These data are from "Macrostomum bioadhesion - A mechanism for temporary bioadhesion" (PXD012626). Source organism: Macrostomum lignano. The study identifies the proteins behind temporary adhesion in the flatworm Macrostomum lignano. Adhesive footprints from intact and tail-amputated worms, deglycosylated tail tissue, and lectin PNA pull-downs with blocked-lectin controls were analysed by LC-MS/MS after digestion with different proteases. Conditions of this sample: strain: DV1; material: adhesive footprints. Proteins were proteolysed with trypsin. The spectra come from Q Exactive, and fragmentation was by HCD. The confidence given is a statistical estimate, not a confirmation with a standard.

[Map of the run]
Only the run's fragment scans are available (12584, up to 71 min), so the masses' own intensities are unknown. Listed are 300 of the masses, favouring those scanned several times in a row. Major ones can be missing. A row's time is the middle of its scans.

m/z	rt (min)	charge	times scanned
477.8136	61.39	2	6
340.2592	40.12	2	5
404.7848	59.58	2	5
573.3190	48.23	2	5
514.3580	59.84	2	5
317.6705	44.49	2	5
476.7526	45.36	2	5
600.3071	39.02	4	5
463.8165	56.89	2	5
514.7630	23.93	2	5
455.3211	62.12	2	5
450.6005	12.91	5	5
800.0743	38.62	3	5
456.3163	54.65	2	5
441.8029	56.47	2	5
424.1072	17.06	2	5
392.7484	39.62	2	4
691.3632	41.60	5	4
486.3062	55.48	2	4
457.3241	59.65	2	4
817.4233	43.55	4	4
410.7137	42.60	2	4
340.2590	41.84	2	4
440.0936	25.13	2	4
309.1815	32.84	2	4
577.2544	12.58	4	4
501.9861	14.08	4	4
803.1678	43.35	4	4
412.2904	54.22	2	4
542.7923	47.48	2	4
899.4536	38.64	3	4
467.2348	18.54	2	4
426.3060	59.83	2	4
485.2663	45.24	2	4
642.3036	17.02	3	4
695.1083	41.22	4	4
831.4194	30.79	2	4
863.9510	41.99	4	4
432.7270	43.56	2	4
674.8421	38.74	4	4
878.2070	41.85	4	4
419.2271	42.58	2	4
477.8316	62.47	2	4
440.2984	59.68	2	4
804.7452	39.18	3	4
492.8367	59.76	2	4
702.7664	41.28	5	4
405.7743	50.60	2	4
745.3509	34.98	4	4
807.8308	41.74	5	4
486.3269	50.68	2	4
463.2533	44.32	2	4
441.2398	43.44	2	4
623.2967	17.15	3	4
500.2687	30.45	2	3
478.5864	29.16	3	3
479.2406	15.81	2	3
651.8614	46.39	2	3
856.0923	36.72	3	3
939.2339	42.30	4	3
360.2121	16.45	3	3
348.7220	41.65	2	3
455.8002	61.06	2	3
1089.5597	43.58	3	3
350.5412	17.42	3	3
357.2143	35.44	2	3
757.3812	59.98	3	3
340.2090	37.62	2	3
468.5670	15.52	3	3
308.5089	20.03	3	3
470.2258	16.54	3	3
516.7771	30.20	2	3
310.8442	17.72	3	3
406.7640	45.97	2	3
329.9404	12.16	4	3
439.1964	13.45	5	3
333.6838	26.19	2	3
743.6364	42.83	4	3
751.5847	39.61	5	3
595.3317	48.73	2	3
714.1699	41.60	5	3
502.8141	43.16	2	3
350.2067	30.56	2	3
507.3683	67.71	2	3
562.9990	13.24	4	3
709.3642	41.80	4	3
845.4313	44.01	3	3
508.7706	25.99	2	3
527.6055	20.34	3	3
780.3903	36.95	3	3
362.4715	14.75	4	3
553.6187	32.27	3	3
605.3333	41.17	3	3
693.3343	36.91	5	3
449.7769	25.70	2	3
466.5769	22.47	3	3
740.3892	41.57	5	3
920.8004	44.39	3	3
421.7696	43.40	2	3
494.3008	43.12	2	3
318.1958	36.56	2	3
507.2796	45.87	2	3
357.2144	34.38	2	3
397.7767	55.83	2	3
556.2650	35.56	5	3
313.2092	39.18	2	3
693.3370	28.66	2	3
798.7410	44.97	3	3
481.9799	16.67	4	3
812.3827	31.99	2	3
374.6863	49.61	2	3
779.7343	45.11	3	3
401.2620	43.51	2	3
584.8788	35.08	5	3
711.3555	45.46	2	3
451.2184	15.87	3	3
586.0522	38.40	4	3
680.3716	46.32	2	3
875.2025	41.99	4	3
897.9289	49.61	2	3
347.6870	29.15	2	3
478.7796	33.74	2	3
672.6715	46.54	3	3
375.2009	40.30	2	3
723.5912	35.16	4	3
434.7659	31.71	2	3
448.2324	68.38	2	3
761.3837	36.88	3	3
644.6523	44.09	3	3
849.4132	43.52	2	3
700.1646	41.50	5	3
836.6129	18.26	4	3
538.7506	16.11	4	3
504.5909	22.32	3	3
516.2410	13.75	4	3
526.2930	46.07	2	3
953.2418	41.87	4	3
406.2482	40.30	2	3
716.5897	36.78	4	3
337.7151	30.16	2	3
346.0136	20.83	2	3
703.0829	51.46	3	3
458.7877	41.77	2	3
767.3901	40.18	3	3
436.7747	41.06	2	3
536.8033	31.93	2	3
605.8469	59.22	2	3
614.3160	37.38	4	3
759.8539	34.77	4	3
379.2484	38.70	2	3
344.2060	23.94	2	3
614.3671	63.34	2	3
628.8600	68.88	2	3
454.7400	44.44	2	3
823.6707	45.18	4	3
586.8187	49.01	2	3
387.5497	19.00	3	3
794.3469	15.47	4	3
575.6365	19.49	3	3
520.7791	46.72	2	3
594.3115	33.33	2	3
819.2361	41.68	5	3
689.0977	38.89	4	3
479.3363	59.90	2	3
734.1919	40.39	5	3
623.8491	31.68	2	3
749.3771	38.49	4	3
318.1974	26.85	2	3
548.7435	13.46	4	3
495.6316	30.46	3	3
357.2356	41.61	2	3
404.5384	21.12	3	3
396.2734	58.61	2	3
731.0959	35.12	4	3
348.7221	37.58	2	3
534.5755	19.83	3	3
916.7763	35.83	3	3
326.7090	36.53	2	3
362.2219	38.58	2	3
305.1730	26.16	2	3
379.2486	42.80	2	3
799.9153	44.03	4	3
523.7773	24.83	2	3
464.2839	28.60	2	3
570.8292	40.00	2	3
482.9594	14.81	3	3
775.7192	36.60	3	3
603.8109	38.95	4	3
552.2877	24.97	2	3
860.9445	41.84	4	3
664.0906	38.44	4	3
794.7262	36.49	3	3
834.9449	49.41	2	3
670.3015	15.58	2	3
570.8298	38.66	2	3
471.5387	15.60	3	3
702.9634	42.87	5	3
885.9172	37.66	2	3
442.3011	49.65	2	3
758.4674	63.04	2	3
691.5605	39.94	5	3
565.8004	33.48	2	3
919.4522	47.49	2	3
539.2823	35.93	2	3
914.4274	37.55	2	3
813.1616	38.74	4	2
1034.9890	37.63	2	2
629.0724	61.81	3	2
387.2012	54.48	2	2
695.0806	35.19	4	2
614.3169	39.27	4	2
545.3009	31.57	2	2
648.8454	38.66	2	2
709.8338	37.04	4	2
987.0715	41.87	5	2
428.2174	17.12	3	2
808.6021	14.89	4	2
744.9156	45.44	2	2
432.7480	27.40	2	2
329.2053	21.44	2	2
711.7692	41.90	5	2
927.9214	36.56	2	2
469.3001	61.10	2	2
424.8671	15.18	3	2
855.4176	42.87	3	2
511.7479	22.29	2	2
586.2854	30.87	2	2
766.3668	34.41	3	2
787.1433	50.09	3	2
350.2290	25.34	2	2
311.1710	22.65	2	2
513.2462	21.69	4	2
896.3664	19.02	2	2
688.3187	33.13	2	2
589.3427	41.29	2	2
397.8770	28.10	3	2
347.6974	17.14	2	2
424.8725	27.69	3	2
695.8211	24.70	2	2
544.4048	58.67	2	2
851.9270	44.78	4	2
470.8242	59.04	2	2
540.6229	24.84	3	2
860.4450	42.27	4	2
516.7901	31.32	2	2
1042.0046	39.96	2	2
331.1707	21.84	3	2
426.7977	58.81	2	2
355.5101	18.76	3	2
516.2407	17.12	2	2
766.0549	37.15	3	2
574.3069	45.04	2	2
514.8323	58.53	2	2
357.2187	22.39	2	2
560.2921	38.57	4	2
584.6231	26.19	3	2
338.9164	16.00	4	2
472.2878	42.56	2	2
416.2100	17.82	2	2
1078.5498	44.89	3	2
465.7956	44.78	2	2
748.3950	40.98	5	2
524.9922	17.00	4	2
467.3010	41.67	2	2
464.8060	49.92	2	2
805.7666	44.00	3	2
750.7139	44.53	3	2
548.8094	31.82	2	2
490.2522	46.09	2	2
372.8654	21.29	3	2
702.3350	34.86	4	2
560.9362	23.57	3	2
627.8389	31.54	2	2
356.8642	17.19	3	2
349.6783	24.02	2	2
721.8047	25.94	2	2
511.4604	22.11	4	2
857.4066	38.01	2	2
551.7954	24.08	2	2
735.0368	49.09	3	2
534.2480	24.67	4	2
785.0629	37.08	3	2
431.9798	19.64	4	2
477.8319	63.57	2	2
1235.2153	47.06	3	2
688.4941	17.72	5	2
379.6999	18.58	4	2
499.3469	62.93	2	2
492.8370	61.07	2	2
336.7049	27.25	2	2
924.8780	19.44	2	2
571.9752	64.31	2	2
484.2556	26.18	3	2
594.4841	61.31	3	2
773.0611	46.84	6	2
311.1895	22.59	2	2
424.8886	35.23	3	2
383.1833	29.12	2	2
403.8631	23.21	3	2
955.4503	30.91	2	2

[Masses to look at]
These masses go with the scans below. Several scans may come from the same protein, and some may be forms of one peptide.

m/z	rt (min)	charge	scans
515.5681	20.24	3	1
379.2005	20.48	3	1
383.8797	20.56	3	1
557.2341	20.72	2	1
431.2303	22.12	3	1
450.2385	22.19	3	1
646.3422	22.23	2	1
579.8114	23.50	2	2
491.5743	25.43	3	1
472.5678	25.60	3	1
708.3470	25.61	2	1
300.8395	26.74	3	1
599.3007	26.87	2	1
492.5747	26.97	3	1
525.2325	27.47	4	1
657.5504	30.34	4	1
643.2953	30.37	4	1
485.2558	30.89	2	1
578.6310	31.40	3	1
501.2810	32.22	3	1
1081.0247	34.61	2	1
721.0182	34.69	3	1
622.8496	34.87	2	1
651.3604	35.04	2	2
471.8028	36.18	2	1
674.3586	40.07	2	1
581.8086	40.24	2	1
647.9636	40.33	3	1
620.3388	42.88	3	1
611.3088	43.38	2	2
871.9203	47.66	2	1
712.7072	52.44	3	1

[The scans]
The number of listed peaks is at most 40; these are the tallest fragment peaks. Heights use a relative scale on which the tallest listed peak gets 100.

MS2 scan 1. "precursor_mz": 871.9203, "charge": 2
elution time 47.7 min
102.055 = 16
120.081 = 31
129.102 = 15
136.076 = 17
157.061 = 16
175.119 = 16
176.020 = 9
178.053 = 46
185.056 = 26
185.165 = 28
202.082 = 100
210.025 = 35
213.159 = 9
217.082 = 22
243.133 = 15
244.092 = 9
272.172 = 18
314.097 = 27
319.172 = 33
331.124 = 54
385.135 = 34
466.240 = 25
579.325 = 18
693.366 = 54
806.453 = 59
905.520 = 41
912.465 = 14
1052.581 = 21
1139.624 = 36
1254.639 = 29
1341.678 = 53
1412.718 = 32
What each peak is: immonium E at 102.06 | immonium F at 120.08 | y1 at 175.12 | b2-NH3 at 185.06 | int VL-CO at 185.17 | b2 at 202.08 | int VL at 213.16 | int NE at 244.09 | b3-NH3 at 314.10 | y3 at 319.17 | b3 at 331.12 | b4-NH3 at 385.14 | y4 at 466.24 | y5 at 579.33 | y6 at 693.37 | y7 at 806.45 | y8 at 905.52 | y9 at 1052.58 | y10 at 1139.62 | y11 at 1254.64 | y12 at 1341.68 | y13 at 1412.72
Putative peptide: SNEASDSFVLNLFSGR
Posterior probability: 99%
From: Very long-chain specific acyl-CoA dehydrogenase, mitochondrial (A0A1I8FXE1)

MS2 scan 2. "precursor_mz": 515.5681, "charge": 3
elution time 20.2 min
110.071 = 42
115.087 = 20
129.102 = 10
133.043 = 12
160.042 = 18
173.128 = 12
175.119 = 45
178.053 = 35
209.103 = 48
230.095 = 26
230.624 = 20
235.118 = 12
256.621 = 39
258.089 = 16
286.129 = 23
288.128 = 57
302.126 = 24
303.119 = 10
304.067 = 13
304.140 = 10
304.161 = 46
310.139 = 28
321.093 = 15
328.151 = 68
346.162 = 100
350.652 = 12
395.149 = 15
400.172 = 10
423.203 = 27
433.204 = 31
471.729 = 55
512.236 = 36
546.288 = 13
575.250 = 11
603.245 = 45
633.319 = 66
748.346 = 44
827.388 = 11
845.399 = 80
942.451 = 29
What each peak is: immonium H at 110.07 | immonium C(cam) at 133.04 | y1 at 175.12 | b2 at 209.10 | int PC[+57.0215]-CO at 230.10 | int HP at 235.12 | int PC[+57.0215] at 258.09 | b5++ at 302.13 | y2 at 304.16 | int PPD at 310.14 | b3-H2O at 328.15 | b3 at 346.16 | b6++ at 350.65 | int HPC[+57.0215] at 395.15 | y7++ at 423.20 | y3 at 433.20 | y8++ at 471.73 | y4 at 546.29 | a5 at 575.25 | b5 at 603.25 | y5 at 633.32 | y6 at 748.35 | y7-H2O at 827.39 | y7 at 845.40 | y8 at 942.45
Putative peptide: AHHPC[+57.0215]PPDSIEER
Posterior probability: 99%
From: Ig-like domain-containing protein (A0A1I8I158)

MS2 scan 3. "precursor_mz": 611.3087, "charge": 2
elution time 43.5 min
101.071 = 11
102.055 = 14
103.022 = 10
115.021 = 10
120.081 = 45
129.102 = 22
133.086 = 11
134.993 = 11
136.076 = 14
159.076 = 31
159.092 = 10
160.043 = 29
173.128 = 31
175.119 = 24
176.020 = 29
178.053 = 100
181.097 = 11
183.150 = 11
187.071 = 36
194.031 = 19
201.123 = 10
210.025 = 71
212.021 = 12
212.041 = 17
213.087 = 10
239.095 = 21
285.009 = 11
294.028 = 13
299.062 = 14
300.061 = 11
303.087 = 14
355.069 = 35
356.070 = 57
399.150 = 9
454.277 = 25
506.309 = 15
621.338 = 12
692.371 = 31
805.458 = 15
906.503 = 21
What each peak is: immonium E at 102.06 | immonium F at 120.08 | a2 at 159.08 | y1 at 175.12 | b2 at 187.07 | b4-H2O at 399.15 | y4 at 506.31 | y5 at 621.34 | y6 at 692.37 | y7 at 805.46 | y8 at 906.50
Putative peptide: DAETLADFLAR
Posterior probability: 99%
From: Ig-like domain-containing protein (A0A1I8I158)

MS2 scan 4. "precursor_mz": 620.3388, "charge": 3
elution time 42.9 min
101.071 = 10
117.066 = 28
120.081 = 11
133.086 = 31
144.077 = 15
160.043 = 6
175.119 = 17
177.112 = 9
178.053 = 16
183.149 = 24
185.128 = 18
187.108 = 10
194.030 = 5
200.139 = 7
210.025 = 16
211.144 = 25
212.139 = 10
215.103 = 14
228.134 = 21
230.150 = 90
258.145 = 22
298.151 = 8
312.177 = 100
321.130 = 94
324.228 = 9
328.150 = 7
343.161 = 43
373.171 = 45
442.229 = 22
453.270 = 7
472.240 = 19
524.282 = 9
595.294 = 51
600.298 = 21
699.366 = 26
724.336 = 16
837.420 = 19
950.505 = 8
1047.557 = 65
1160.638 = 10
What each peak is: immonium Q at 101.07 | a1 at 117.07 | y1 at 175.12 | int LP-CO at 183.15 | int DV-CO at 187.11 | int VQ-CO at 200.14 | int LP at 211.14 | int DV at 215.10 | int VQ at 228.13 | a2 at 230.15 | b2 at 258.15 | y5++ at 298.15 | y2 at 312.18 | int LPL at 324.23 | int DVQ at 343.16 | b3 at 373.17 | int DVQV at 442.23 | int PLLE at 453.27 | b4 at 472.24 | y9++ at 524.28 | y5 at 595.29 | b5 at 600.30 | b6 at 699.37 | y6 at 724.34 | y7 at 837.42 | y8 at 950.51 | y9 at 1047.56 | y10 at 1160.64
Putative peptide: [+57.0215]-SIDVQVLPLLEPADHR
Posterior probability: 75%
From: Ig-like domain-containing protein (A0A1I8I158), if the peptide is right

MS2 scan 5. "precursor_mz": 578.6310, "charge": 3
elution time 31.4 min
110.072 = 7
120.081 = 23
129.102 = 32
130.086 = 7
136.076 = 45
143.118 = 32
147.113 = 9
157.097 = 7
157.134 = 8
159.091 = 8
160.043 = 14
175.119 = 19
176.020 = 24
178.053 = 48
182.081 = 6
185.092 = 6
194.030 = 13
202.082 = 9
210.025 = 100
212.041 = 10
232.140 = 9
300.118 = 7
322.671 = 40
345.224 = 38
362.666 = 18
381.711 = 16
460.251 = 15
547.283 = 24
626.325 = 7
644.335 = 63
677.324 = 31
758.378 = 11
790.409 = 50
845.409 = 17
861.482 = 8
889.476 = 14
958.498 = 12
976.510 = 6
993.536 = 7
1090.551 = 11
What each peak is: immonium Y at 136.08 | int PS-CO at 157.10 | y1 at 175.12 | int PS at 185.09 | int SN at 202.08 | y2 at 232.14 | int PSD at 300.12 | y6++ at 322.67 | y3 at 345.22 | y4 at 460.25 | y5 at 547.28 | y6-H2O at 626.33 | y6 at 644.34 | b5 at 677.32 | y7 at 758.38 | b6 at 790.41 | y8 at 845.41 | a7 at 861.48 | b7 at 889.48 | b8-H2O at 958.50 | b8 at 976.51 | b9 at 1090.55
Putative peptide: YLRDELVSNPSDIGR
Posterior probability: 99%
From: Fibrinogen C-terminal domain-containing protein (A0A1I8J3T0)

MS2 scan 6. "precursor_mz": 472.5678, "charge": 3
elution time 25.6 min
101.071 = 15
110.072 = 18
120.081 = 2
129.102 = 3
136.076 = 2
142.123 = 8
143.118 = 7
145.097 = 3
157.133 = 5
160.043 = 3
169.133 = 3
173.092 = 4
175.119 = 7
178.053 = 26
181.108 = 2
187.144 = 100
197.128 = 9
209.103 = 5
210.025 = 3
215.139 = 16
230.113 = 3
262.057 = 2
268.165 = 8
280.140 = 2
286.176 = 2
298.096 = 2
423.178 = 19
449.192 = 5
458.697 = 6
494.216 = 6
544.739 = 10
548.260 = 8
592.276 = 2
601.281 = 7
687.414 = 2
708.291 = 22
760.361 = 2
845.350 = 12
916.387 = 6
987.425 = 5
What each peak is: immonium H at 110.07 | int TA-CO at 145.10 | int TA at 173.09 | y1 at 175.12 | int AH-CO at 181.11 | a2 at 187.14 | b2-H2O at 197.13 | int AH at 209.10 | b2 at 215.14 | int LTA-H2O at 268.17 | int AAH at 280.14 | int LTA at 286.18 | int HC[+57.0215] at 298.10 | y6++ at 423.18 | y3 at 449.19 | y7++ at 458.70 | y8++ at 494.22 | y9++ at 544.74 | y4 at 548.26 | y10-H2O++ at 592.28 | y10++ at 601.28 | y5 at 708.29 | y6 at 845.35 | y7 at 916.39 | y8 at 987.43
Putative peptide: TILTAAHC[+57.0215]VC[+57.0215]NR
Posterior probability: 99%
From: Peptidase S1 domain-containing protein (BOX15_Mlig007235g4, A0A267FJZ0)

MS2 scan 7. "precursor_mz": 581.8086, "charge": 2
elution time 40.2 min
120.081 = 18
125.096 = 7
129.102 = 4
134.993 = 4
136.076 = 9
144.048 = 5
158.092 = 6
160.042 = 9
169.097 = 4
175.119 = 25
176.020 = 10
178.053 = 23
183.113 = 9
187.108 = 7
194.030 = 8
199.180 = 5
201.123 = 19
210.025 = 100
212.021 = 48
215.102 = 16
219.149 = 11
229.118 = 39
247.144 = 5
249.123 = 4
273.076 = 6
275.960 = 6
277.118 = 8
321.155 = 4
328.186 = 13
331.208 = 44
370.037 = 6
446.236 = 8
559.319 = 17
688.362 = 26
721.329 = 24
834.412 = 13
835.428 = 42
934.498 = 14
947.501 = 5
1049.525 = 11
What each peak is: immonium F at 120.08 | y1-NH3 at 158.09 | y1 at 175.12 | int DV-CO at 187.11 | a2 at 201.12 | int DV at 215.10 | int VF-CO at 219.15 | b2 at 229.12 | int VF at 247.14 | int FE-CO at 249.12 | int FE at 277.12 | b3 at 328.19 | y3 at 331.21 | y4 at 446.24 | y5 at 559.32 | y6 at 688.36 | y7 at 835.43 | y8 at 934.50 | y9 at 1049.53
Putative peptide: LDVFEIDGVR
Posterior probability: 99%
From: Fibrinogen C-terminal domain-containing protein (A0A1I8J3T0)

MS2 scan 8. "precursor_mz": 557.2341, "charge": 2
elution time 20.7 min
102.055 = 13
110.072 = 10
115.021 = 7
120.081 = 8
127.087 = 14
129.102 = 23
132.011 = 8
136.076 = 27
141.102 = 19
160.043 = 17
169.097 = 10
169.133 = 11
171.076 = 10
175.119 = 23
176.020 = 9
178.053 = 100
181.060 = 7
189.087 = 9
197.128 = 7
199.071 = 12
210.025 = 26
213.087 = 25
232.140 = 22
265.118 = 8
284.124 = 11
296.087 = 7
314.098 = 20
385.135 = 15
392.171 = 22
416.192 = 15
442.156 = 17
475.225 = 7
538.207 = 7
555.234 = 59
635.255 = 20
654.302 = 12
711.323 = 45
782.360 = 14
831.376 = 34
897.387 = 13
What each peak is: a1 at 102.06 | immonium Y at 136.08 | y1 at 175.12 | a2 at 189.09 | b2-H2O at 199.07 | b3-H2O at 314.10 | b4-H2O at 385.14 | y3 at 392.17 | b5-H2O at 442.16 | y4-NH3 at 538.21 | y4 at 555.23 | y5 at 654.30 | y6 at 711.32 | y7 at 782.36 | y8 at 897.39
Putative peptide: ESDAGVYGC[+57.0215]R
Posterior probability: 99%
From: Ig-like domain-containing protein (A0A1I8I158)

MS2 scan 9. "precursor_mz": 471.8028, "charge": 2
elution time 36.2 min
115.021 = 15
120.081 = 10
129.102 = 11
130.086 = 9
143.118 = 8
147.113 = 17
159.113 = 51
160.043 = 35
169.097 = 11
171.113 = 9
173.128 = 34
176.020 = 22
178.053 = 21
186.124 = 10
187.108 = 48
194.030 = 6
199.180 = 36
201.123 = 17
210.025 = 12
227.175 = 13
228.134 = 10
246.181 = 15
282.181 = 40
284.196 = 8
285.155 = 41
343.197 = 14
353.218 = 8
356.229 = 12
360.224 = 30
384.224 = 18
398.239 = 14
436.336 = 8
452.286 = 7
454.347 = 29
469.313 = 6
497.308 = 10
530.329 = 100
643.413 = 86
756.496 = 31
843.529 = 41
What each peak is: y1-H2O at 129.10 | y1-NH3 at 130.09 | int IG-CO at 143.12 | y1 at 147.11 | a2 at 159.11 | b2-H2O at 169.10 | int IG at 171.11 | int SI-CO at 173.13 | b2 at 187.11 | int II-CO at 199.18 | int SI at 201.12 | int II at 227.18 | int LN at 228.13 | y2 at 246.18 | b3-H2O at 282.18 | int IIG at 284.20 | int GLN at 285.16 | y3-NH3 at 343.20 | y3 at 360.22 | int GLNV at 384.22 | int IGLN at 398.24 | b5-H2O at 452.29 | y5 at 530.33 | y6 at 643.41 | y7 at 756.50 | y8 at 843.53
Putative peptide: VSIIGLNVK
Posterior probability: 99%
From: Fibrinogen C-terminal domain-containing protein (A0A1I8J3T0)

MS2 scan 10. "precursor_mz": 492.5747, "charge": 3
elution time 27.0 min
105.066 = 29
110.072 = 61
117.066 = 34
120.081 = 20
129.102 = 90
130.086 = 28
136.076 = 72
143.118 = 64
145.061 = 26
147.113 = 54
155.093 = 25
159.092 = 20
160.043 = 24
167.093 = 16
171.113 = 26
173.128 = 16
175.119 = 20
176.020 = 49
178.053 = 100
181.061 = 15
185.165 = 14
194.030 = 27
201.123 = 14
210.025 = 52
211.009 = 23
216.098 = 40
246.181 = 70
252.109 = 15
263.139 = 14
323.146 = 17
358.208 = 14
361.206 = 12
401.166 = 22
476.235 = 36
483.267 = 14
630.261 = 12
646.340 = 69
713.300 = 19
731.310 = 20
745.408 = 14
What each peak is: immonium H at 110.07 | a2 at 117.07 | y1-H2O at 129.10 | y1-NH3 at 130.09 | immonium Y at 136.08 | int GI-CO at 143.12 | b2 at 145.06 | y1 at 147.11 | int GI at 171.11 | int TV-CO at 173.13 | int TV at 201.12 | b3 at 216.10 | y2 at 246.18 | int NH at 252.11 | int ANH at 323.15 | y3 at 361.21 | int GIDD at 401.17 | y4 at 476.24 | b6 at 630.26 | y6 at 646.34 | b7-H2O at 713.30 | b7 at 731.31 | y7 at 745.41
Putative peptide: GSANHYTVGIDDVK
Posterior probability: 99%
From: Ig-like domain-containing protein (A0A1I8I158)

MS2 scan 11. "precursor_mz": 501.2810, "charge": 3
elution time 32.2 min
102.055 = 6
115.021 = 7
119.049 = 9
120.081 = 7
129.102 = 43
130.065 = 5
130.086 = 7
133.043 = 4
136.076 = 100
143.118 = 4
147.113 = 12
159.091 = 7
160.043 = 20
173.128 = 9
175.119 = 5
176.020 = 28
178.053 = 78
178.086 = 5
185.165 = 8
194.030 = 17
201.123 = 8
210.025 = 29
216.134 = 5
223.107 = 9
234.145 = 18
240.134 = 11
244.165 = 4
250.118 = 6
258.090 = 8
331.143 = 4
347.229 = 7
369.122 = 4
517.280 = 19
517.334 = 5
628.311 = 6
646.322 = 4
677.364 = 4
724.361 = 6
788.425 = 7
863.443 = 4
What each peak is: a1 at 102.06 | y1-H2O at 129.10 | y1-NH3 at 130.09 | immonium C(cam) at 133.04 | y1 at 147.11 | b2-H2O at 240.13 | y4 at 517.28 | y5-H2O at 628.31 | y5 at 646.32
Putative peptide: EKTIALTVEPC[+57.0215]IK
Posterior probability: 90%
From: a variant or close relative of Ig-like domain-containing protein (A0A1I8I158)

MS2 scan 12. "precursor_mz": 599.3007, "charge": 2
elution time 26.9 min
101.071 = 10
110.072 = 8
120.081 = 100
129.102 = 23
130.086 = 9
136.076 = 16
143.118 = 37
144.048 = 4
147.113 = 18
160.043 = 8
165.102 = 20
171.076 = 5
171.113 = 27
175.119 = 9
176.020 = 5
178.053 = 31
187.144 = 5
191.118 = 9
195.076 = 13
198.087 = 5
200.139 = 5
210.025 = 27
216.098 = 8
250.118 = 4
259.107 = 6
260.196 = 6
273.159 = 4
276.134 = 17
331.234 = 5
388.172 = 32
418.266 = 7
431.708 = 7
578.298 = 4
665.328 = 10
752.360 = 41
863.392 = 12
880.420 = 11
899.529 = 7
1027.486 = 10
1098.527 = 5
What each peak is: immonium Q at 101.07 | immonium F at 120.08 | y1-H2O at 129.10 | y1-NH3 at 130.09 | a2 at 143.12 | y1 at 147.11 | b2 at 171.11 | int QS-H2O at 198.09 | int QS at 216.10 | y2 at 260.20 | int FQ at 276.13 | y3 at 331.23 | y4 at 418.27 | y8-H2O++ at 431.71 | y5 at 578.30 | y6 at 665.33 | y7 at 752.36 | y8-NH3 at 863.39 | y8 at 880.42 | y9 at 1027.49 | y10 at 1098.53
Putative peptide: VAFQSSC[+57.0215]SALK
Posterior probability: 99%
From: Fibrinogen C-terminal domain-containing protein (A0A1I8J3T0)

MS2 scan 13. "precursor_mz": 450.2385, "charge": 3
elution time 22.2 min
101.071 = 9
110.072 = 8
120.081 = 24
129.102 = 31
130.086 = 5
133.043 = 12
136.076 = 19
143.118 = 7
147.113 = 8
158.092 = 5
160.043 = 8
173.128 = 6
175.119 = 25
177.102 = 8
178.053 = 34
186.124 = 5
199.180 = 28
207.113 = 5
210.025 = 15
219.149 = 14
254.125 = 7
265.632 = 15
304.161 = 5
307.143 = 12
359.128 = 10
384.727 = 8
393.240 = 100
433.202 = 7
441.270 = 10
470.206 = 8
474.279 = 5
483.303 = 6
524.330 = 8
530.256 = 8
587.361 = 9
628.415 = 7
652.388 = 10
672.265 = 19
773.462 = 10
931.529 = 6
What each peak is: immonium C(cam) at 133.04 | y1-NH3 at 158.09 | a2 at 173.13 | y1 at 175.12 | y3 at 474.28 | y4 at 587.36 | y6 at 773.46 | y8 at 931.53
Putative peptide: ISGC[+57.0215]SASVLNK[+57.0215]R
Posterior probability: 40%
From: Peptidase S1 domain-containing protein (BOX15_Mlig007235g4, A0A267FJZ0), if the peptide is right

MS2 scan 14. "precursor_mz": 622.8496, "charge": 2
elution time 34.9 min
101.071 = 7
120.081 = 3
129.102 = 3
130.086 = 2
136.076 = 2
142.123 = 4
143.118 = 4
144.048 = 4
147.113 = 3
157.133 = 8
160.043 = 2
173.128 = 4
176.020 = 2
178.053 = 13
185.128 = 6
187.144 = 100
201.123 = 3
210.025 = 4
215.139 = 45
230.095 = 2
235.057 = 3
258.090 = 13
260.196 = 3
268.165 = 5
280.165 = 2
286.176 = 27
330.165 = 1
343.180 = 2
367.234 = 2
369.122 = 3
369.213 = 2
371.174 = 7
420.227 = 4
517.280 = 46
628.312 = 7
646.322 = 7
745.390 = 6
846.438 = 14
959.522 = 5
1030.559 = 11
Relative to scan 11, the neutral mass is about 257.14 Da lighter. Shared peaks include that scan's y1, y4 and y5.
What each peak is: y1-H2O at 129.10 | y1-NH3 at 130.09 | y1 at 147.11 | int IA-CO at 157.13 | int TV-CO at 173.13 | int IA at 185.13 | a2 at 187.14 | int TV at 201.12 | b2 at 215.14 | int PC[+57.0215]-CO at 230.10 | int PC[+57.0215] at 258.09 | y2 at 260.20 | b3-H2O at 268.17 | b3 at 286.18 | int TVE at 330.17 | int PC[+57.0215]I at 371.17 | y3 at 420.23 | y4 at 517.28 | y5-H2O at 628.31 | y5 at 646.32 | y6 at 745.39 | y7 at 846.44 | y8 at 959.52 | y9 at 1030.56
Putative peptide: TIALTVEPC[+57.0215]IK
Posterior probability: 99%
From: Ig-like domain-containing protein (A0A1I8I158)

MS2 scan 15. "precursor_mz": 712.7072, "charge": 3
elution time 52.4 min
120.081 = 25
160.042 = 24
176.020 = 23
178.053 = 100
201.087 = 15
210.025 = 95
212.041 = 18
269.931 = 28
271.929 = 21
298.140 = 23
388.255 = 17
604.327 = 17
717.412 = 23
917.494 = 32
What each peak is: immonium F at 120.08 | b3-H2O at 298.14 | y4 at 388.26 | y6 at 604.33 | y7 at 717.41 | y9 at 917.49
Putative peptide: DSLFQQNATIVAELTDAVAK as its M+2 isotope
Posterior probability: 60%
From: Uncharacterized protein (BOX15_Mlig001184g1, A0A267FI67), if the peptide is right

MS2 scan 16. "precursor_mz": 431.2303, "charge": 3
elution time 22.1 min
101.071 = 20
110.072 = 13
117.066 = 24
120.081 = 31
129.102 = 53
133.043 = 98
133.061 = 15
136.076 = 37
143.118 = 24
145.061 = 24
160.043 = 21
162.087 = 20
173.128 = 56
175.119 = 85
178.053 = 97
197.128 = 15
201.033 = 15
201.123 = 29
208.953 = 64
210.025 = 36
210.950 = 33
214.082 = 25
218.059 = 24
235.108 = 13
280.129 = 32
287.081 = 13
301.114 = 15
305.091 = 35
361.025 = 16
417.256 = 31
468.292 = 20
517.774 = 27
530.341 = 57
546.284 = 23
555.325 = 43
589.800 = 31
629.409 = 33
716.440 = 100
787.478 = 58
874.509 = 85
What each peak is: int SG-CO at 117.07 | immonium C(cam) at 133.04 | int SG at 145.06 | a2 at 173.13 | y1 at 175.12 | b2 at 201.12 | int GC[+57.0215] at 218.06 | int SGC[+57.0215]-H2O at 287.08 | int SGC[+57.0215] at 305.09 | y3 at 417.26 | y9++ at 517.77 | y4 at 530.34 | y10++ at 546.28 | y11++ at 589.80 | y5 at 629.41 | y6 at 716.44 | y7 at 787.48 | y8 at 874.51
Putative peptide: ISGC[+57.0215]SASVLNKR
Posterior probability: 99%
From: Peptidase S1 domain-containing protein (BOX15_Mlig007235g4, A0A267FJZ0)

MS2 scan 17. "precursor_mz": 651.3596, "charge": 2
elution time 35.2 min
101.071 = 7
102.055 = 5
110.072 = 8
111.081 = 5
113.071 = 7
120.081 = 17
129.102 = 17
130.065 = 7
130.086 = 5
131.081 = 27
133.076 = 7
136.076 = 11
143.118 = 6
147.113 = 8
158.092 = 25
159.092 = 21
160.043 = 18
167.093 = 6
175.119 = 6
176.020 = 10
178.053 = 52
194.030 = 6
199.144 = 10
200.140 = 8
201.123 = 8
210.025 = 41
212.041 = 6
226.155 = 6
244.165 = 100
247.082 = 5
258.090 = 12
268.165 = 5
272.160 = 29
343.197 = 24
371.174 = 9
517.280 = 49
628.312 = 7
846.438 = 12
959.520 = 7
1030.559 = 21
Compared with scan 14, the neutral mass is about 57.02 Da heavier. Shared peaks include that scan's y1, y4, y7, y8 and y9. Shifted by that mass: that scan's b2 to 272.16, b3 to 343.20.
What each peak is: immonium E at 102.06 | y1-H2O at 129.10 | y1-NH3 at 130.09 | a1 at 131.08 | y1 at 147.11 | int TV at 201.12 | a2 at 244.17 | int PC[+57.0215] at 258.09 | b2 at 272.16 | b3 at 343.20 | int PC[+57.0215]I at 371.17 | y4 at 517.28 | y5-H2O at 628.31 | y7 at 846.44 | y8 at 959.52 | y9 at 1030.56
Putative peptide: [+57.0215]-TIALTVEPC[+57.0215]IK
Posterior probability: 60%
From: Ig-like domain-containing protein (A0A1I8I158), if the peptide is right

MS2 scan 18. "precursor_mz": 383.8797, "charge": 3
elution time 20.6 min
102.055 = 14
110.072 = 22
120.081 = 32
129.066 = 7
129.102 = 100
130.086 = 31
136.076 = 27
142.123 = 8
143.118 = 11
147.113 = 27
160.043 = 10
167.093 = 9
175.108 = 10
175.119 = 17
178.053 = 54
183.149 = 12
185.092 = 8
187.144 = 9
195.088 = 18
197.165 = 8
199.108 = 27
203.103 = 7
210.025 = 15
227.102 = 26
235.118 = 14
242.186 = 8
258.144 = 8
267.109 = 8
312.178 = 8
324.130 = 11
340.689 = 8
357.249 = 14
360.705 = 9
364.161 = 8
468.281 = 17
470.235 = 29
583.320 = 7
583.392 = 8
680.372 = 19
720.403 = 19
What each peak is: immonium E at 102.06 | immonium H at 110.07 | y1-H2O at 129.10 | y1-NH3 at 130.09 | y1 at 147.11 | a2 at 187.14 | y2-H2O at 242.19 | y5++ at 312.18 | y3 at 357.25 | y6++ at 360.71 | int PHE at 364.16 | y4-H2O at 468.28 | y6 at 720.40
Putative peptide: ITTNPHEPLK
Posterior probability: 90%
From: Ig-like domain-containing protein (A0A1I8I158)

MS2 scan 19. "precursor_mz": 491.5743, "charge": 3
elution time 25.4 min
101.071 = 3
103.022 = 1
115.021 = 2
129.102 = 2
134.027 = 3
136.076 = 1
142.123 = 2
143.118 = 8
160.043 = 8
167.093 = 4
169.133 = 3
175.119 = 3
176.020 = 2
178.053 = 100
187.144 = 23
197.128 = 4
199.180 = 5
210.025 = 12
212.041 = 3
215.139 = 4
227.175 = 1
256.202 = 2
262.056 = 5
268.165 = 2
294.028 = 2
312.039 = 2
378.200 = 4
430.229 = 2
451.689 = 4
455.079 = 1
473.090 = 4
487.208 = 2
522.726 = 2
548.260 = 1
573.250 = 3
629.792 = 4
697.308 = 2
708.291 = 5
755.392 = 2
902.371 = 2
Against scan 6, this peptide measures about 57.02 Da heavier. The peaks in common include that scan's b2, y1, y4 and y5. Moved by the same mass, divided by the ion's charge: scan 6's y6 to 902.37, y6++ to 451.69, y7++ to 487.21, y8++ to 522.73, y9++ to 573.25.
What each peak is: y1 at 175.12 | a2 at 187.14 | b2-H2O at 197.13 | b2 at 215.14 | y6++ at 451.69 | y7++ at 487.21 | y8++ at 522.73 | y4 at 548.26 | y9++ at 573.25 | y10++ at 629.79 | y5 at 708.29 | y6 at 902.37
Putative peptide: TILTAAH[+57.0215]C[+57.0215]VC[+57.0215]NR
Posterior probability: 90%
From: Peptidase S1 domain-containing protein (BOX15_Mlig007235g4, A0A267FJZ0)

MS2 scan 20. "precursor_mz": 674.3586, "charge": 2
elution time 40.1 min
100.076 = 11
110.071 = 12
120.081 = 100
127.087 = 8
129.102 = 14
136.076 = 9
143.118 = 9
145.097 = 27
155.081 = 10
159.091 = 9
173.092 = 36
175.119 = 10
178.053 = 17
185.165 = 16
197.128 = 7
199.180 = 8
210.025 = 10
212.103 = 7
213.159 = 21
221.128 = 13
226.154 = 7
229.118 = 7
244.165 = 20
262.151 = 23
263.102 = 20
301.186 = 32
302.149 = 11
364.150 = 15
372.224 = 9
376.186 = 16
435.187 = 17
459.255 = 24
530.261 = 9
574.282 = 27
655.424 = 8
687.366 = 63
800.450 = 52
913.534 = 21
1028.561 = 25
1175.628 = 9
What each peak is: immonium F at 120.08 | y1-H2O at 129.10 | a2 at 145.10 | b2-H2O at 155.08 | b2 at 173.09 | y2-H2O at 226.15 | int DL at 229.12 | y2 at 244.17 | int FD at 263.10 | y3 at 301.19 | b3-H2O at 302.15 | int TFD at 364.15 | y4 at 372.22 | int FDL at 376.19 | b4 at 435.19 | y5 at 459.26 | b5-H2O at 530.26 | y6 at 574.28 | y7 at 687.37 | y8 at 800.45 | y9 at 913.53 | y10 at 1028.56 | y11 at 1175.63
Putative peptide: ATFDLIIDSAGPK
Posterior probability: 99%
From: Ig-like domain-containing protein (A0A1I8I158)

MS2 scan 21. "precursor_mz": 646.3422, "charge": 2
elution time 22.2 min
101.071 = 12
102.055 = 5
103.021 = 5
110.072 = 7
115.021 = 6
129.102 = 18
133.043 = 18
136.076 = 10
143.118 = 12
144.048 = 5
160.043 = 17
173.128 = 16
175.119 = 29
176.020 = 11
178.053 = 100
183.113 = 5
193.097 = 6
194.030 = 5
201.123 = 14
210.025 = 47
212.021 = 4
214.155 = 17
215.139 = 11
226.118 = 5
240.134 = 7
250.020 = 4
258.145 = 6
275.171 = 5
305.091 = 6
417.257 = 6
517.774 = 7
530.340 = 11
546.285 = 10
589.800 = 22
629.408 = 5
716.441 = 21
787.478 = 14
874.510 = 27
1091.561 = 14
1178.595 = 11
Same neutral mass as scan 16, at another charge and at about the same time. Shared peaks include that scan's y4, y5, y6, y7, y8, y9++, y10++ and y11++.
What each peak is: immonium C(cam) at 133.04 | a2 at 173.13 | y1 at 175.12 | b2-H2O at 183.11 | b2 at 201.12 | b3-H2O at 240.13 | b3 at 258.15 | int SGC[+57.0215] at 305.09 | y3 at 417.26 | y9++ at 517.77 | y4 at 530.34 | y10++ at 546.29 | y11++ at 589.80 | y5 at 629.41 | y6 at 716.44 | y7 at 787.48 | y8 at 874.51 | y10 at 1091.56 | y11 at 1178.60
Putative peptide: ISGC[+57.0215]SASVLNKR
Posterior probability: 99%
From: Peptidase S1 domain-containing protein (BOX15_Mlig007235g4, A0A267FJZ0)

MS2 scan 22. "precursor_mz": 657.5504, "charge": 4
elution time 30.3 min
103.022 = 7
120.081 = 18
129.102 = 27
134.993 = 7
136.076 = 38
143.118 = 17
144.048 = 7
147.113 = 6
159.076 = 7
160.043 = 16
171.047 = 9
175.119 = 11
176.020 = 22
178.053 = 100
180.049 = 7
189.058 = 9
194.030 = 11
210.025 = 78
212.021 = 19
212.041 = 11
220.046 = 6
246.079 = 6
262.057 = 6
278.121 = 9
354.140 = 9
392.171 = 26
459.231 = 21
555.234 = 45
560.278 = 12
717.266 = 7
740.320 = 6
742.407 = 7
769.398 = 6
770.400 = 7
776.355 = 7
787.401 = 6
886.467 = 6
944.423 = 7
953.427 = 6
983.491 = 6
What each peak is: immonium Y at 136.08 | y1 at 175.12 | y4++ at 278.12 | y3 at 392.17 | y4 at 555.23 | b9 at 944.42
Putative peptide: GSANH[+57.0215]YTVGIDDVKESDAGVYGC[+57.0215]R
Posterior probability: 15%
Alternative assignments: [+57.0215]-GSANHYTVGIDDVKESDAGVYGC[+57.0215]R (confidence 15%)
The fragments leave the site open.
From: Ig-like domain-containing protein (A0A1I8I158), if the peptide is right

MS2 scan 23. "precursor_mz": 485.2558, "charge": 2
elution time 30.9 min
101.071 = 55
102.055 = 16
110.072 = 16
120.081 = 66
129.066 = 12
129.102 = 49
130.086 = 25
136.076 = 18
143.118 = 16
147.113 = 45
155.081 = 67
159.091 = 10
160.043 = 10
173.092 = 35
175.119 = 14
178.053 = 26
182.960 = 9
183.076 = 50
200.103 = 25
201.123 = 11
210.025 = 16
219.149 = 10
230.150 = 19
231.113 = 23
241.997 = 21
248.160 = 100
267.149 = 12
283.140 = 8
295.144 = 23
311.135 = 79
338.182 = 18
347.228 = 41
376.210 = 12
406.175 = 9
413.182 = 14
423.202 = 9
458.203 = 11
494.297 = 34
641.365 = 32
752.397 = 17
What each peak is: immonium Q at 101.07 | a1 at 102.06 | immonium F at 120.08 | y1-H2O at 129.10 | y1-NH3 at 130.09 | y1 at 147.11 | a2 at 173.09 | b2-H2O at 183.08 | int AQ at 200.10 | int VT at 201.12 | y2-H2O at 230.15 | y2 at 248.16 | int FF-CO at 267.15 | int FF at 295.14 | b3-H2O at 311.14 | y3 at 347.23 | y6-H2O++ at 376.21 | int QFF at 423.20 | b4-H2O at 458.20 | y4 at 494.30 | y5 at 641.37 | y6-NH3 at 752.40
Putative peptide: EAQFFVTK
Posterior probability: 99%
From: Ig-like domain-containing protein (A0A1I8I158)

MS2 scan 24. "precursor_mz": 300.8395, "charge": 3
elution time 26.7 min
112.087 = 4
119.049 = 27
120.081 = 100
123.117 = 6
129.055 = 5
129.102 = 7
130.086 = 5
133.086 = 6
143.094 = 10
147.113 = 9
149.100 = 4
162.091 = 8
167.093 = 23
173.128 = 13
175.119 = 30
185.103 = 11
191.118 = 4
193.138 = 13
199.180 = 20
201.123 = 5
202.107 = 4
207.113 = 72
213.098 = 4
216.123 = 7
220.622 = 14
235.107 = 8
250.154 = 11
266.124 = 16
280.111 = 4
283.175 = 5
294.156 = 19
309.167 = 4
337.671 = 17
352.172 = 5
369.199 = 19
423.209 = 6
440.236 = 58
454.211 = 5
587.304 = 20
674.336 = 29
What each peak is: immonium R-NH3 at 112.09 | immonium F at 120.08 | int LS-CO at 173.13 | y1 at 175.12 | y2++ at 185.10 | a2 at 199.18 | int LS at 201.12 | int SF-CO at 207.11 | y3++ at 220.62 | int SF at 235.11 | int AH[+57.0215] at 266.12 | y4++ at 294.16 | y5++ at 337.67 | y2-NH3 at 352.17 | y2 at 369.20 | y3-NH3 at 423.21 | y3 at 440.24 | y4 at 587.30 | y5 at 674.34
Putative peptide: LLSFAH[+57.0215]R
Posterior probability: 90%
From: Ig-like domain-containing protein (A0A1I8I158)

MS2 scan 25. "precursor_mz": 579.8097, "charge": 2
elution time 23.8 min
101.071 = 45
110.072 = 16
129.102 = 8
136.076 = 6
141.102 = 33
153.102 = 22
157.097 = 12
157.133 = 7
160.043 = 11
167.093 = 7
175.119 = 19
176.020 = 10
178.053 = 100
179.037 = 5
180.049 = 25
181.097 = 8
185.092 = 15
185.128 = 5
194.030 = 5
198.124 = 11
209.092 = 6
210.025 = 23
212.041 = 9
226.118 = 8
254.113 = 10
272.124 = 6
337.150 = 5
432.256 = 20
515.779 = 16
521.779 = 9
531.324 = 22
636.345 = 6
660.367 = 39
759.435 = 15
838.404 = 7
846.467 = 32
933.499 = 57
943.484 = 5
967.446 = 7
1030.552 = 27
What each peak is: a1 at 101.07 | int VG-CO at 129.10 | int VG at 157.10 | y1 at 175.12 | int PS at 185.09 | a2 at 198.12 | b2 at 226.12 | int PSS-H2O at 254.11 | int PSS at 272.12 | y4 at 432.26 | y10++ at 515.78 | y5 at 531.32 | y6 at 660.37 | y7 at 759.44 | y8 at 846.47 | y9 at 933.50 | y10 at 1030.55
Putative peptide: [+57.0215]-APSSVEVGTVR
Posterior probability: 85%
From: Peptidase S1 domain-containing protein (BOX15_Mlig007235g4, A0A267FJZ0)

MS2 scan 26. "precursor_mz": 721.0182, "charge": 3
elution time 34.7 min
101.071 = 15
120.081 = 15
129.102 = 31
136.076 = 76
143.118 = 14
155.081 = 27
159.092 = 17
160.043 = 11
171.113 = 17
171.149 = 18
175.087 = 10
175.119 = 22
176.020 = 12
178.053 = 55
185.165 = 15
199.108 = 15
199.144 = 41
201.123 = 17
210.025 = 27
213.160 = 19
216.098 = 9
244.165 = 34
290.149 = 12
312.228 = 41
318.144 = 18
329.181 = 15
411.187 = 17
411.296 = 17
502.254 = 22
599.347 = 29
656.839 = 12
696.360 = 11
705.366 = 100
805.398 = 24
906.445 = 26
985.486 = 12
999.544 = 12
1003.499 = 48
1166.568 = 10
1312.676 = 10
What each peak is: immonium Y at 136.08 | y1 at 175.12 | int YPG at 318.14 | y10++ at 502.25 | y8 at 805.40 | y9 at 906.45 | y10-H2O at 985.49 | y10 at 1003.50 | y11 at 1166.57
Putative peptide: VSNTYIYPGYPTGSGC[+57.0215]AVVR
Posterior probability: 90%
From: Peptidase S1 domain-containing protein (BOX15_Mlig007235g4, A0A267FJZ0)

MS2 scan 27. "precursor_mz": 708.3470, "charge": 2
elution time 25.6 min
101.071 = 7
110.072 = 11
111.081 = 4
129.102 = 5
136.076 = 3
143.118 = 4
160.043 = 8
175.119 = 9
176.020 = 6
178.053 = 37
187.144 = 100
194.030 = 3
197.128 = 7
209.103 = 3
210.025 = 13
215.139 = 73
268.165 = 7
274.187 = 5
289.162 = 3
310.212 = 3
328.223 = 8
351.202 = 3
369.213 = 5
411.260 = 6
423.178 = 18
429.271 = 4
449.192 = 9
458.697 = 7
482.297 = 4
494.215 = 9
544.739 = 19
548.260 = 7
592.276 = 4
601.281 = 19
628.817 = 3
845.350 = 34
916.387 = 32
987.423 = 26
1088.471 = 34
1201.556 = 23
Same neutral mass as scan 6, in a different charge state and at about the same time. Shared peaks include that scan's y6, y6++, y7, y7++, y8, y8++, y9++ and y10++.
What each peak is: immonium H at 110.07 | y1 at 175.12 | a2 at 187.14 | b2-H2O at 197.13 | int AH at 209.10 | b2 at 215.14 | y2 at 289.16 | b3-H2O at 310.21 | b3 at 328.22 | b4-H2O at 411.26 | y6++ at 423.18 | b4 at 429.27 | y3 at 449.19 | y7++ at 458.70 | b5-H2O at 482.30 | y8++ at 494.22 | y9++ at 544.74 | y4 at 548.26 | y10-H2O++ at 592.28 | y10++ at 601.28 | y6 at 845.35 | y7 at 916.39 | y8 at 987.42 | y9 at 1088.47 | y10 at 1201.56
Putative peptide: TILTAAHC[+57.0215]VC[+57.0215]NR
Posterior probability: 99%
From: Peptidase S1 domain-containing protein (BOX15_Mlig007235g4, A0A267FJZ0)

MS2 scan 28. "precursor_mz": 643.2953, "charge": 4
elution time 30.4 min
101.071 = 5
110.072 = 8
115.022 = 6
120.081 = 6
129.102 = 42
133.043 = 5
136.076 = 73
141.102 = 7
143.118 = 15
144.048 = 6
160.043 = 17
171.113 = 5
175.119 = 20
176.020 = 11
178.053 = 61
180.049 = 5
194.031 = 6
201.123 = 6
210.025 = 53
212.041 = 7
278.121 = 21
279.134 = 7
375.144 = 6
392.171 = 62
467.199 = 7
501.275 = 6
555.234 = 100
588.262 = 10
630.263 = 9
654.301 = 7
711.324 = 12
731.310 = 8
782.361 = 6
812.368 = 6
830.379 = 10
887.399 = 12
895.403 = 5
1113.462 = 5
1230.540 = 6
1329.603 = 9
Against scan 8, the neutral mass is about 1456.70 Da heavier. The peaks in common include that scan's y1, y3, y4, y5, y6 and y7.
What each peak is: immonium H at 110.07 | immonium C(cam) at 133.04 | immonium Y at 136.08 | int GI-CO at 143.12 | int GI at 171.11 | y1 at 175.12 | int TV at 201.12 | y4++ at 278.12 | y3-NH3 at 375.14 | y3 at 392.17 | b5 at 467.20 | y4 at 555.23 | b6 at 630.26 | y5 at 654.30 | y6 at 711.32 | b7 at 731.31 | y7 at 782.36 | b8-H2O at 812.37 | b8 at 830.38 | b9 at 887.40 | y10 at 1113.46 | b12 at 1230.54 | b13 at 1329.60
Putative peptide: GSANHYTVGIDDVKESDAGVYGC[+57.0215]R
Posterior probability: 99%
From: Ig-like domain-containing protein (A0A1I8I158)

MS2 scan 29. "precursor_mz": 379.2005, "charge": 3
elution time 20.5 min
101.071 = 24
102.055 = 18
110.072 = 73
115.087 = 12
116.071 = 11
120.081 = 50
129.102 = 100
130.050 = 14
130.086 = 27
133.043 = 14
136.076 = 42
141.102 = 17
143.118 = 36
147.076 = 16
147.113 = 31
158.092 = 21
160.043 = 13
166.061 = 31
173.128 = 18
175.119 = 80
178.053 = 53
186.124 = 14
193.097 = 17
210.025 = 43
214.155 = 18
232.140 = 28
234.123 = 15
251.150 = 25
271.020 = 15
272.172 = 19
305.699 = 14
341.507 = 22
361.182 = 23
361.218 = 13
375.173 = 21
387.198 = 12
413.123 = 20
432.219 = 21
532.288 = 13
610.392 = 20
What each peak is: immonium E at 102.06 | b2-NH3++ at 120.08 | y1-NH3 at 158.09 | y1 at 175.12 | y2 at 232.14 | y3 at 361.18 | y4 at 432.22 | b4 at 532.29
Putative peptide: VREFATAEGR
Posterior probability: 98%
From: methylmalonyl-CoA mutase (A0A1I8GLJ5)

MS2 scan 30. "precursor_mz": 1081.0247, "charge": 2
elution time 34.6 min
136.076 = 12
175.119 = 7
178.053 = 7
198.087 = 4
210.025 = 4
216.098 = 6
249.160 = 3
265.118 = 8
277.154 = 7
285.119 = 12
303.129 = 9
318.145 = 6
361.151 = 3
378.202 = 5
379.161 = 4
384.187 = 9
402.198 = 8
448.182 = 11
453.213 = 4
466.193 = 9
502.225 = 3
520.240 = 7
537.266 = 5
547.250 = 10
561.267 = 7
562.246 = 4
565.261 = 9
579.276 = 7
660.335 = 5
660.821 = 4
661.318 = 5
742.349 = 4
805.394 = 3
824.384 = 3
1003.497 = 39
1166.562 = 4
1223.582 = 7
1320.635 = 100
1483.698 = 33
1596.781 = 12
Same neutral mass as scan 26, in a different charge state and at about the same time. Recurring here: that scan's y1, y8, y10 and y11.
What each peak is: immonium Y at 136.08 | y1 at 175.12 | int NT-H2O at 198.09 | int NT at 216.10 | int YI-CO at 249.16 | int TY at 265.12 | int YI at 277.15 | int SNT-H2O at 285.12 | int SNT at 303.13 | int YPG at 318.15 | int NTY-H2O at 361.15 | int TYI at 378.20 | int NTY at 379.16 | b4-H2O at 384.19 | b4 at 402.20 | int SNTY at 466.19 | a5 at 537.27 | b5-H2O at 547.25 | b5 at 565.26 | b6-H2O at 660.34 | y13++ at 660.82 | b6-NH3 at 661.32 | y14++ at 742.35 | y8 at 805.39 | b7-NH3 at 824.38 | y10 at 1003.50 | y11 at 1166.56 | y12 at 1223.58 | y13 at 1320.64 | y14 at 1483.70 | y15 at 1596.78
Putative peptide: VSNTYIYPGYPTGSGC[+57.0215]AVVR
Posterior probability: 90%
From: Peptidase S1 domain-containing protein (BOX15_Mlig007235g4, A0A267FJZ0)

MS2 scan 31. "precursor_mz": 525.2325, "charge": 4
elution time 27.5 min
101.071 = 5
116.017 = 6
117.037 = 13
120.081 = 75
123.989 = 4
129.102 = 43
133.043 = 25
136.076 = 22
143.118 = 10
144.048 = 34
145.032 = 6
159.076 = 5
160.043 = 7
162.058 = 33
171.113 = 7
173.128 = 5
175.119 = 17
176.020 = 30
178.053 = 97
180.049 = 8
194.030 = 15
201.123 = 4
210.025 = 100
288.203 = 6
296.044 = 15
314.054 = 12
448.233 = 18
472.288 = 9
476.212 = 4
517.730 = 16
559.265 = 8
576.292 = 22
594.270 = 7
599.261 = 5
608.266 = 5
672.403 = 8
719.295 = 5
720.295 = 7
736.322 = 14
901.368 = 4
What each peak is: immonium Q at 101.07 | immonium F at 120.08 | immonium C(cam) at 133.04 | immonium Y at 136.08 | a2 at 159.08 | y1 at 175.12 | y2 at 288.20 | y3 at 448.23 | b9++ at 476.21 | b10-H2O++ at 517.73 | y4-NH3 at 559.27 | y4 at 576.29 | b11-H2O++ at 599.26 | b11++ at 608.27 | y5-NH3 at 719.30 | y5 at 736.32
Putative peptide: DAKPEEHSGTYFC[+57.0215]QC[+57.0215]IR
Posterior probability: 90%
From: Ig-like domain-containing protein (A0A1I8I158)

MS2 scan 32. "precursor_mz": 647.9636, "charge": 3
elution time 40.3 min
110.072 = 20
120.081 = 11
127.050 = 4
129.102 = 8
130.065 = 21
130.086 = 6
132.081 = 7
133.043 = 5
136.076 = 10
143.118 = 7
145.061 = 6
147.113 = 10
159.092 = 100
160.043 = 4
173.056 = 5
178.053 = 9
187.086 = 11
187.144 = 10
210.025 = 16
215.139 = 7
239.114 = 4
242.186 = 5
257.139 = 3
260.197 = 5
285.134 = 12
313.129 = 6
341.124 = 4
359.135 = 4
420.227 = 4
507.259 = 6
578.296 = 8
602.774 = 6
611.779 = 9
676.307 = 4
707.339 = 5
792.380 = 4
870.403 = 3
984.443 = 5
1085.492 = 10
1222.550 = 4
What each peak is: immonium H at 110.07 | immonium F at 120.08 | y1-H2O at 129.10 | y1-NH3 at 130.09 | immonium C(cam) at 133.04 | immonium Y at 136.08 | a2 at 145.06 | y1 at 147.11 | immonium W at 159.09 | b2 at 173.06 | int TL-CO at 187.14 | int TL at 215.14 | int HT at 239.11 | y2-H2O at 242.19 | int FH-CO at 257.14 | y2 at 260.20 | int FH at 285.13 | b3-H2O at 341.12 | b3 at 359.14 | y3 at 420.23 | y4 at 507.26 | y5 at 578.30 | y10-H2O++ at 602.77 | y10++ at 611.78 | y11-H2O++ at 676.31 | y6 at 707.34 | y13++ at 792.38 | y7 at 870.40 | y8 at 984.44 | y9 at 1085.49 | y10 at 1222.55
Putative peptide: DGWTLFHTNYEASC[+57.0215]LK
Posterior probability: 99%
From: Ig-like domain-containing protein (A0A1I8I158)

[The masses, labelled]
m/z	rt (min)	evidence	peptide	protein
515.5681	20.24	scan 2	AHHPC[+57.0215]PPDSIEER	Ig-like domain-containing protein (A0A1I8I158)
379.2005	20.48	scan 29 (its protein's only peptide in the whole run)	VREFATAEGR	methylmalonyl-CoA mutase (A0A1I8GLJ5) (rests on one peptide)
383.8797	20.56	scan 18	ITTNPHEPLK	Ig-like domain-containing protein (A0A1I8I158)
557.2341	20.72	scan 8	ESDAGVYGC[+57.0215]R	Ig-like domain-containing protein (A0A1I8I158)
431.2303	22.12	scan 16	ISGC[+57.0215]SASVLNKR	Peptidase S1 domain-containing protein (A0A267FJZ0)
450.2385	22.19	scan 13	ISGC[+57.0215]SASVLNK[+57.0215]R (only a guess)	Peptidase S1 domain-containing protein (A0A267FJZ0), if the peptide is right
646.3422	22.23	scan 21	ISGC[+57.0215]SASVLNKR	Peptidase S1 domain-containing protein (A0A267FJZ0)
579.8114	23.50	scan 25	[+57.0215]-APSSVEVGTVR	Peptidase S1 domain-containing protein (A0A267FJZ0)
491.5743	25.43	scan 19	TILTAAH[+57.0215]C[+57.0215]VC[+57.0215]NR	Peptidase S1 domain-containing protein (A0A267FJZ0)
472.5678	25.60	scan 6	TILTAAHC[+57.0215]VC[+57.0215]NR	Peptidase S1 domain-containing protein (A0A267FJZ0)
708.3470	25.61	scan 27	TILTAAHC[+57.0215]VC[+57.0215]NR	Peptidase S1 domain-containing protein (A0A267FJZ0)
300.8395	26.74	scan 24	LLSFAH[+57.0215]R	Ig-like domain-containing protein (A0A1I8I158)
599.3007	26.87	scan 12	VAFQSSC[+57.0215]SALK	Fibrinogen C-terminal domain-containing protein (A0A1I8J3T0)
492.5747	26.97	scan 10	GSANHYTVGIDDVK	Ig-like domain-containing protein (A0A1I8I158)
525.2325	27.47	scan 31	DAKPEEHSGTYFC[+57.0215]QC[+57.0215]IR	Ig-like domain-containing protein (A0A1I8I158)
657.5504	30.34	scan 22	GSANH[+57.0215]YTVGIDDVKESDAGVYGC[+57.0215]R (only a guess)	Ig-like domain-containing protein (A0A1I8I158), if the peptide is right
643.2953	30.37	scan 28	GSANHYTVGIDDVKESDAGVYGC[+57.0215]R	Ig-like domain-containing protein (A0A1I8I158)
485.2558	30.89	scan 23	EAQFFVTK	Ig-like domain-containing protein (A0A1I8I158)
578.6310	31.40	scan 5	YLRDELVSNPSDIGR	Fibrinogen C-terminal domain-containing protein (A0A1I8J3T0)
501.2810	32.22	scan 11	EKTIALTVEPC[+57.0215]IK	a variant or close relative of Ig-like domain-containing protein (A0A1I8I158)
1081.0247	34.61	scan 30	VSNTYIYPGYPTGSGC[+57.0215]AVVR	Peptidase S1 domain-containing protein (A0A267FJZ0)
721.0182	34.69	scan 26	VSNTYIYPGYPTGSGC[+57.0215]AVVR	Peptidase S1 domain-containing protein (A0A267FJZ0)
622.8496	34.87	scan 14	TIALTVEPC[+57.0215]IK	Ig-like domain-containing protein (A0A1I8I158)
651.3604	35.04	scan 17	[+57.0215]-TIALTVEPC[+57.0215]IK (uncertain)	Ig-like domain-containing protein (A0A1I8I158), if the peptide is right
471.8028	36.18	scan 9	VSIIGLNVK	Fibrinogen C-terminal domain-containing protein (A0A1I8J3T0)
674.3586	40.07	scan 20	ATFDLIIDSAGPK	Ig-like domain-containing protein (A0A1I8I158)
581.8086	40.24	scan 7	LDVFEIDGVR	Fibrinogen C-terminal domain-containing protein (A0A1I8J3T0)
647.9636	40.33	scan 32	DGWTLFHTNYEASC[+57.0215]LK	Ig-like domain-containing protein (A0A1I8I158)
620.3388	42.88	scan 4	[+57.0215]-SIDVQVLPLLEPADHR (uncertain)	Ig-like domain-containing protein (A0A1I8I158), if the peptide is right
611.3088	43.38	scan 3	DAETLADFLAR	Ig-like domain-containing protein (A0A1I8I158)
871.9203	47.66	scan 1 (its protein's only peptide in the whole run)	SNEASDSFVLNLFSGR	Very long-chain specific acyl-CoA dehydrogenase, mitochondrial (A0A1I8FXE1) (rests on one peptide)
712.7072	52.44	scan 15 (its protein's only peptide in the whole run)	DSLFQQNATIVAELTDAVAK as its M+2 isotope (uncertain)	Uncharacterized protein (A0A267FI67), if the peptide is right (rests on one peptide)

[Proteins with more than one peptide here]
- Scans 2, 3, 8, 10, 11, 14, 18, 20, 23, 24, 28, 31 and 32: 13 peptides of Ig-like domain-containing protein (A0A1I8I158) or of its close relatives. Scans 4, 17 and 22 may belong here too.
- Scans 5, 7, 9 and 12: 4 peptides of Fibrinogen C-terminal domain-containing protein (A0A1I8J3T0). These scans cover residues 47-56, 62-72, 106-114 and 153-167 of its 384 residues.
- Scans 6, 16, 19, 21, 25, 26, 27 and 30: 4 peptides of Peptidase S1 domain-containing protein (BOX15_Mlig007235g4, A0A267FJZ0). These scans cover residues 67-101 and 110-129 of its 254 residues. Scan 13 may belong here too.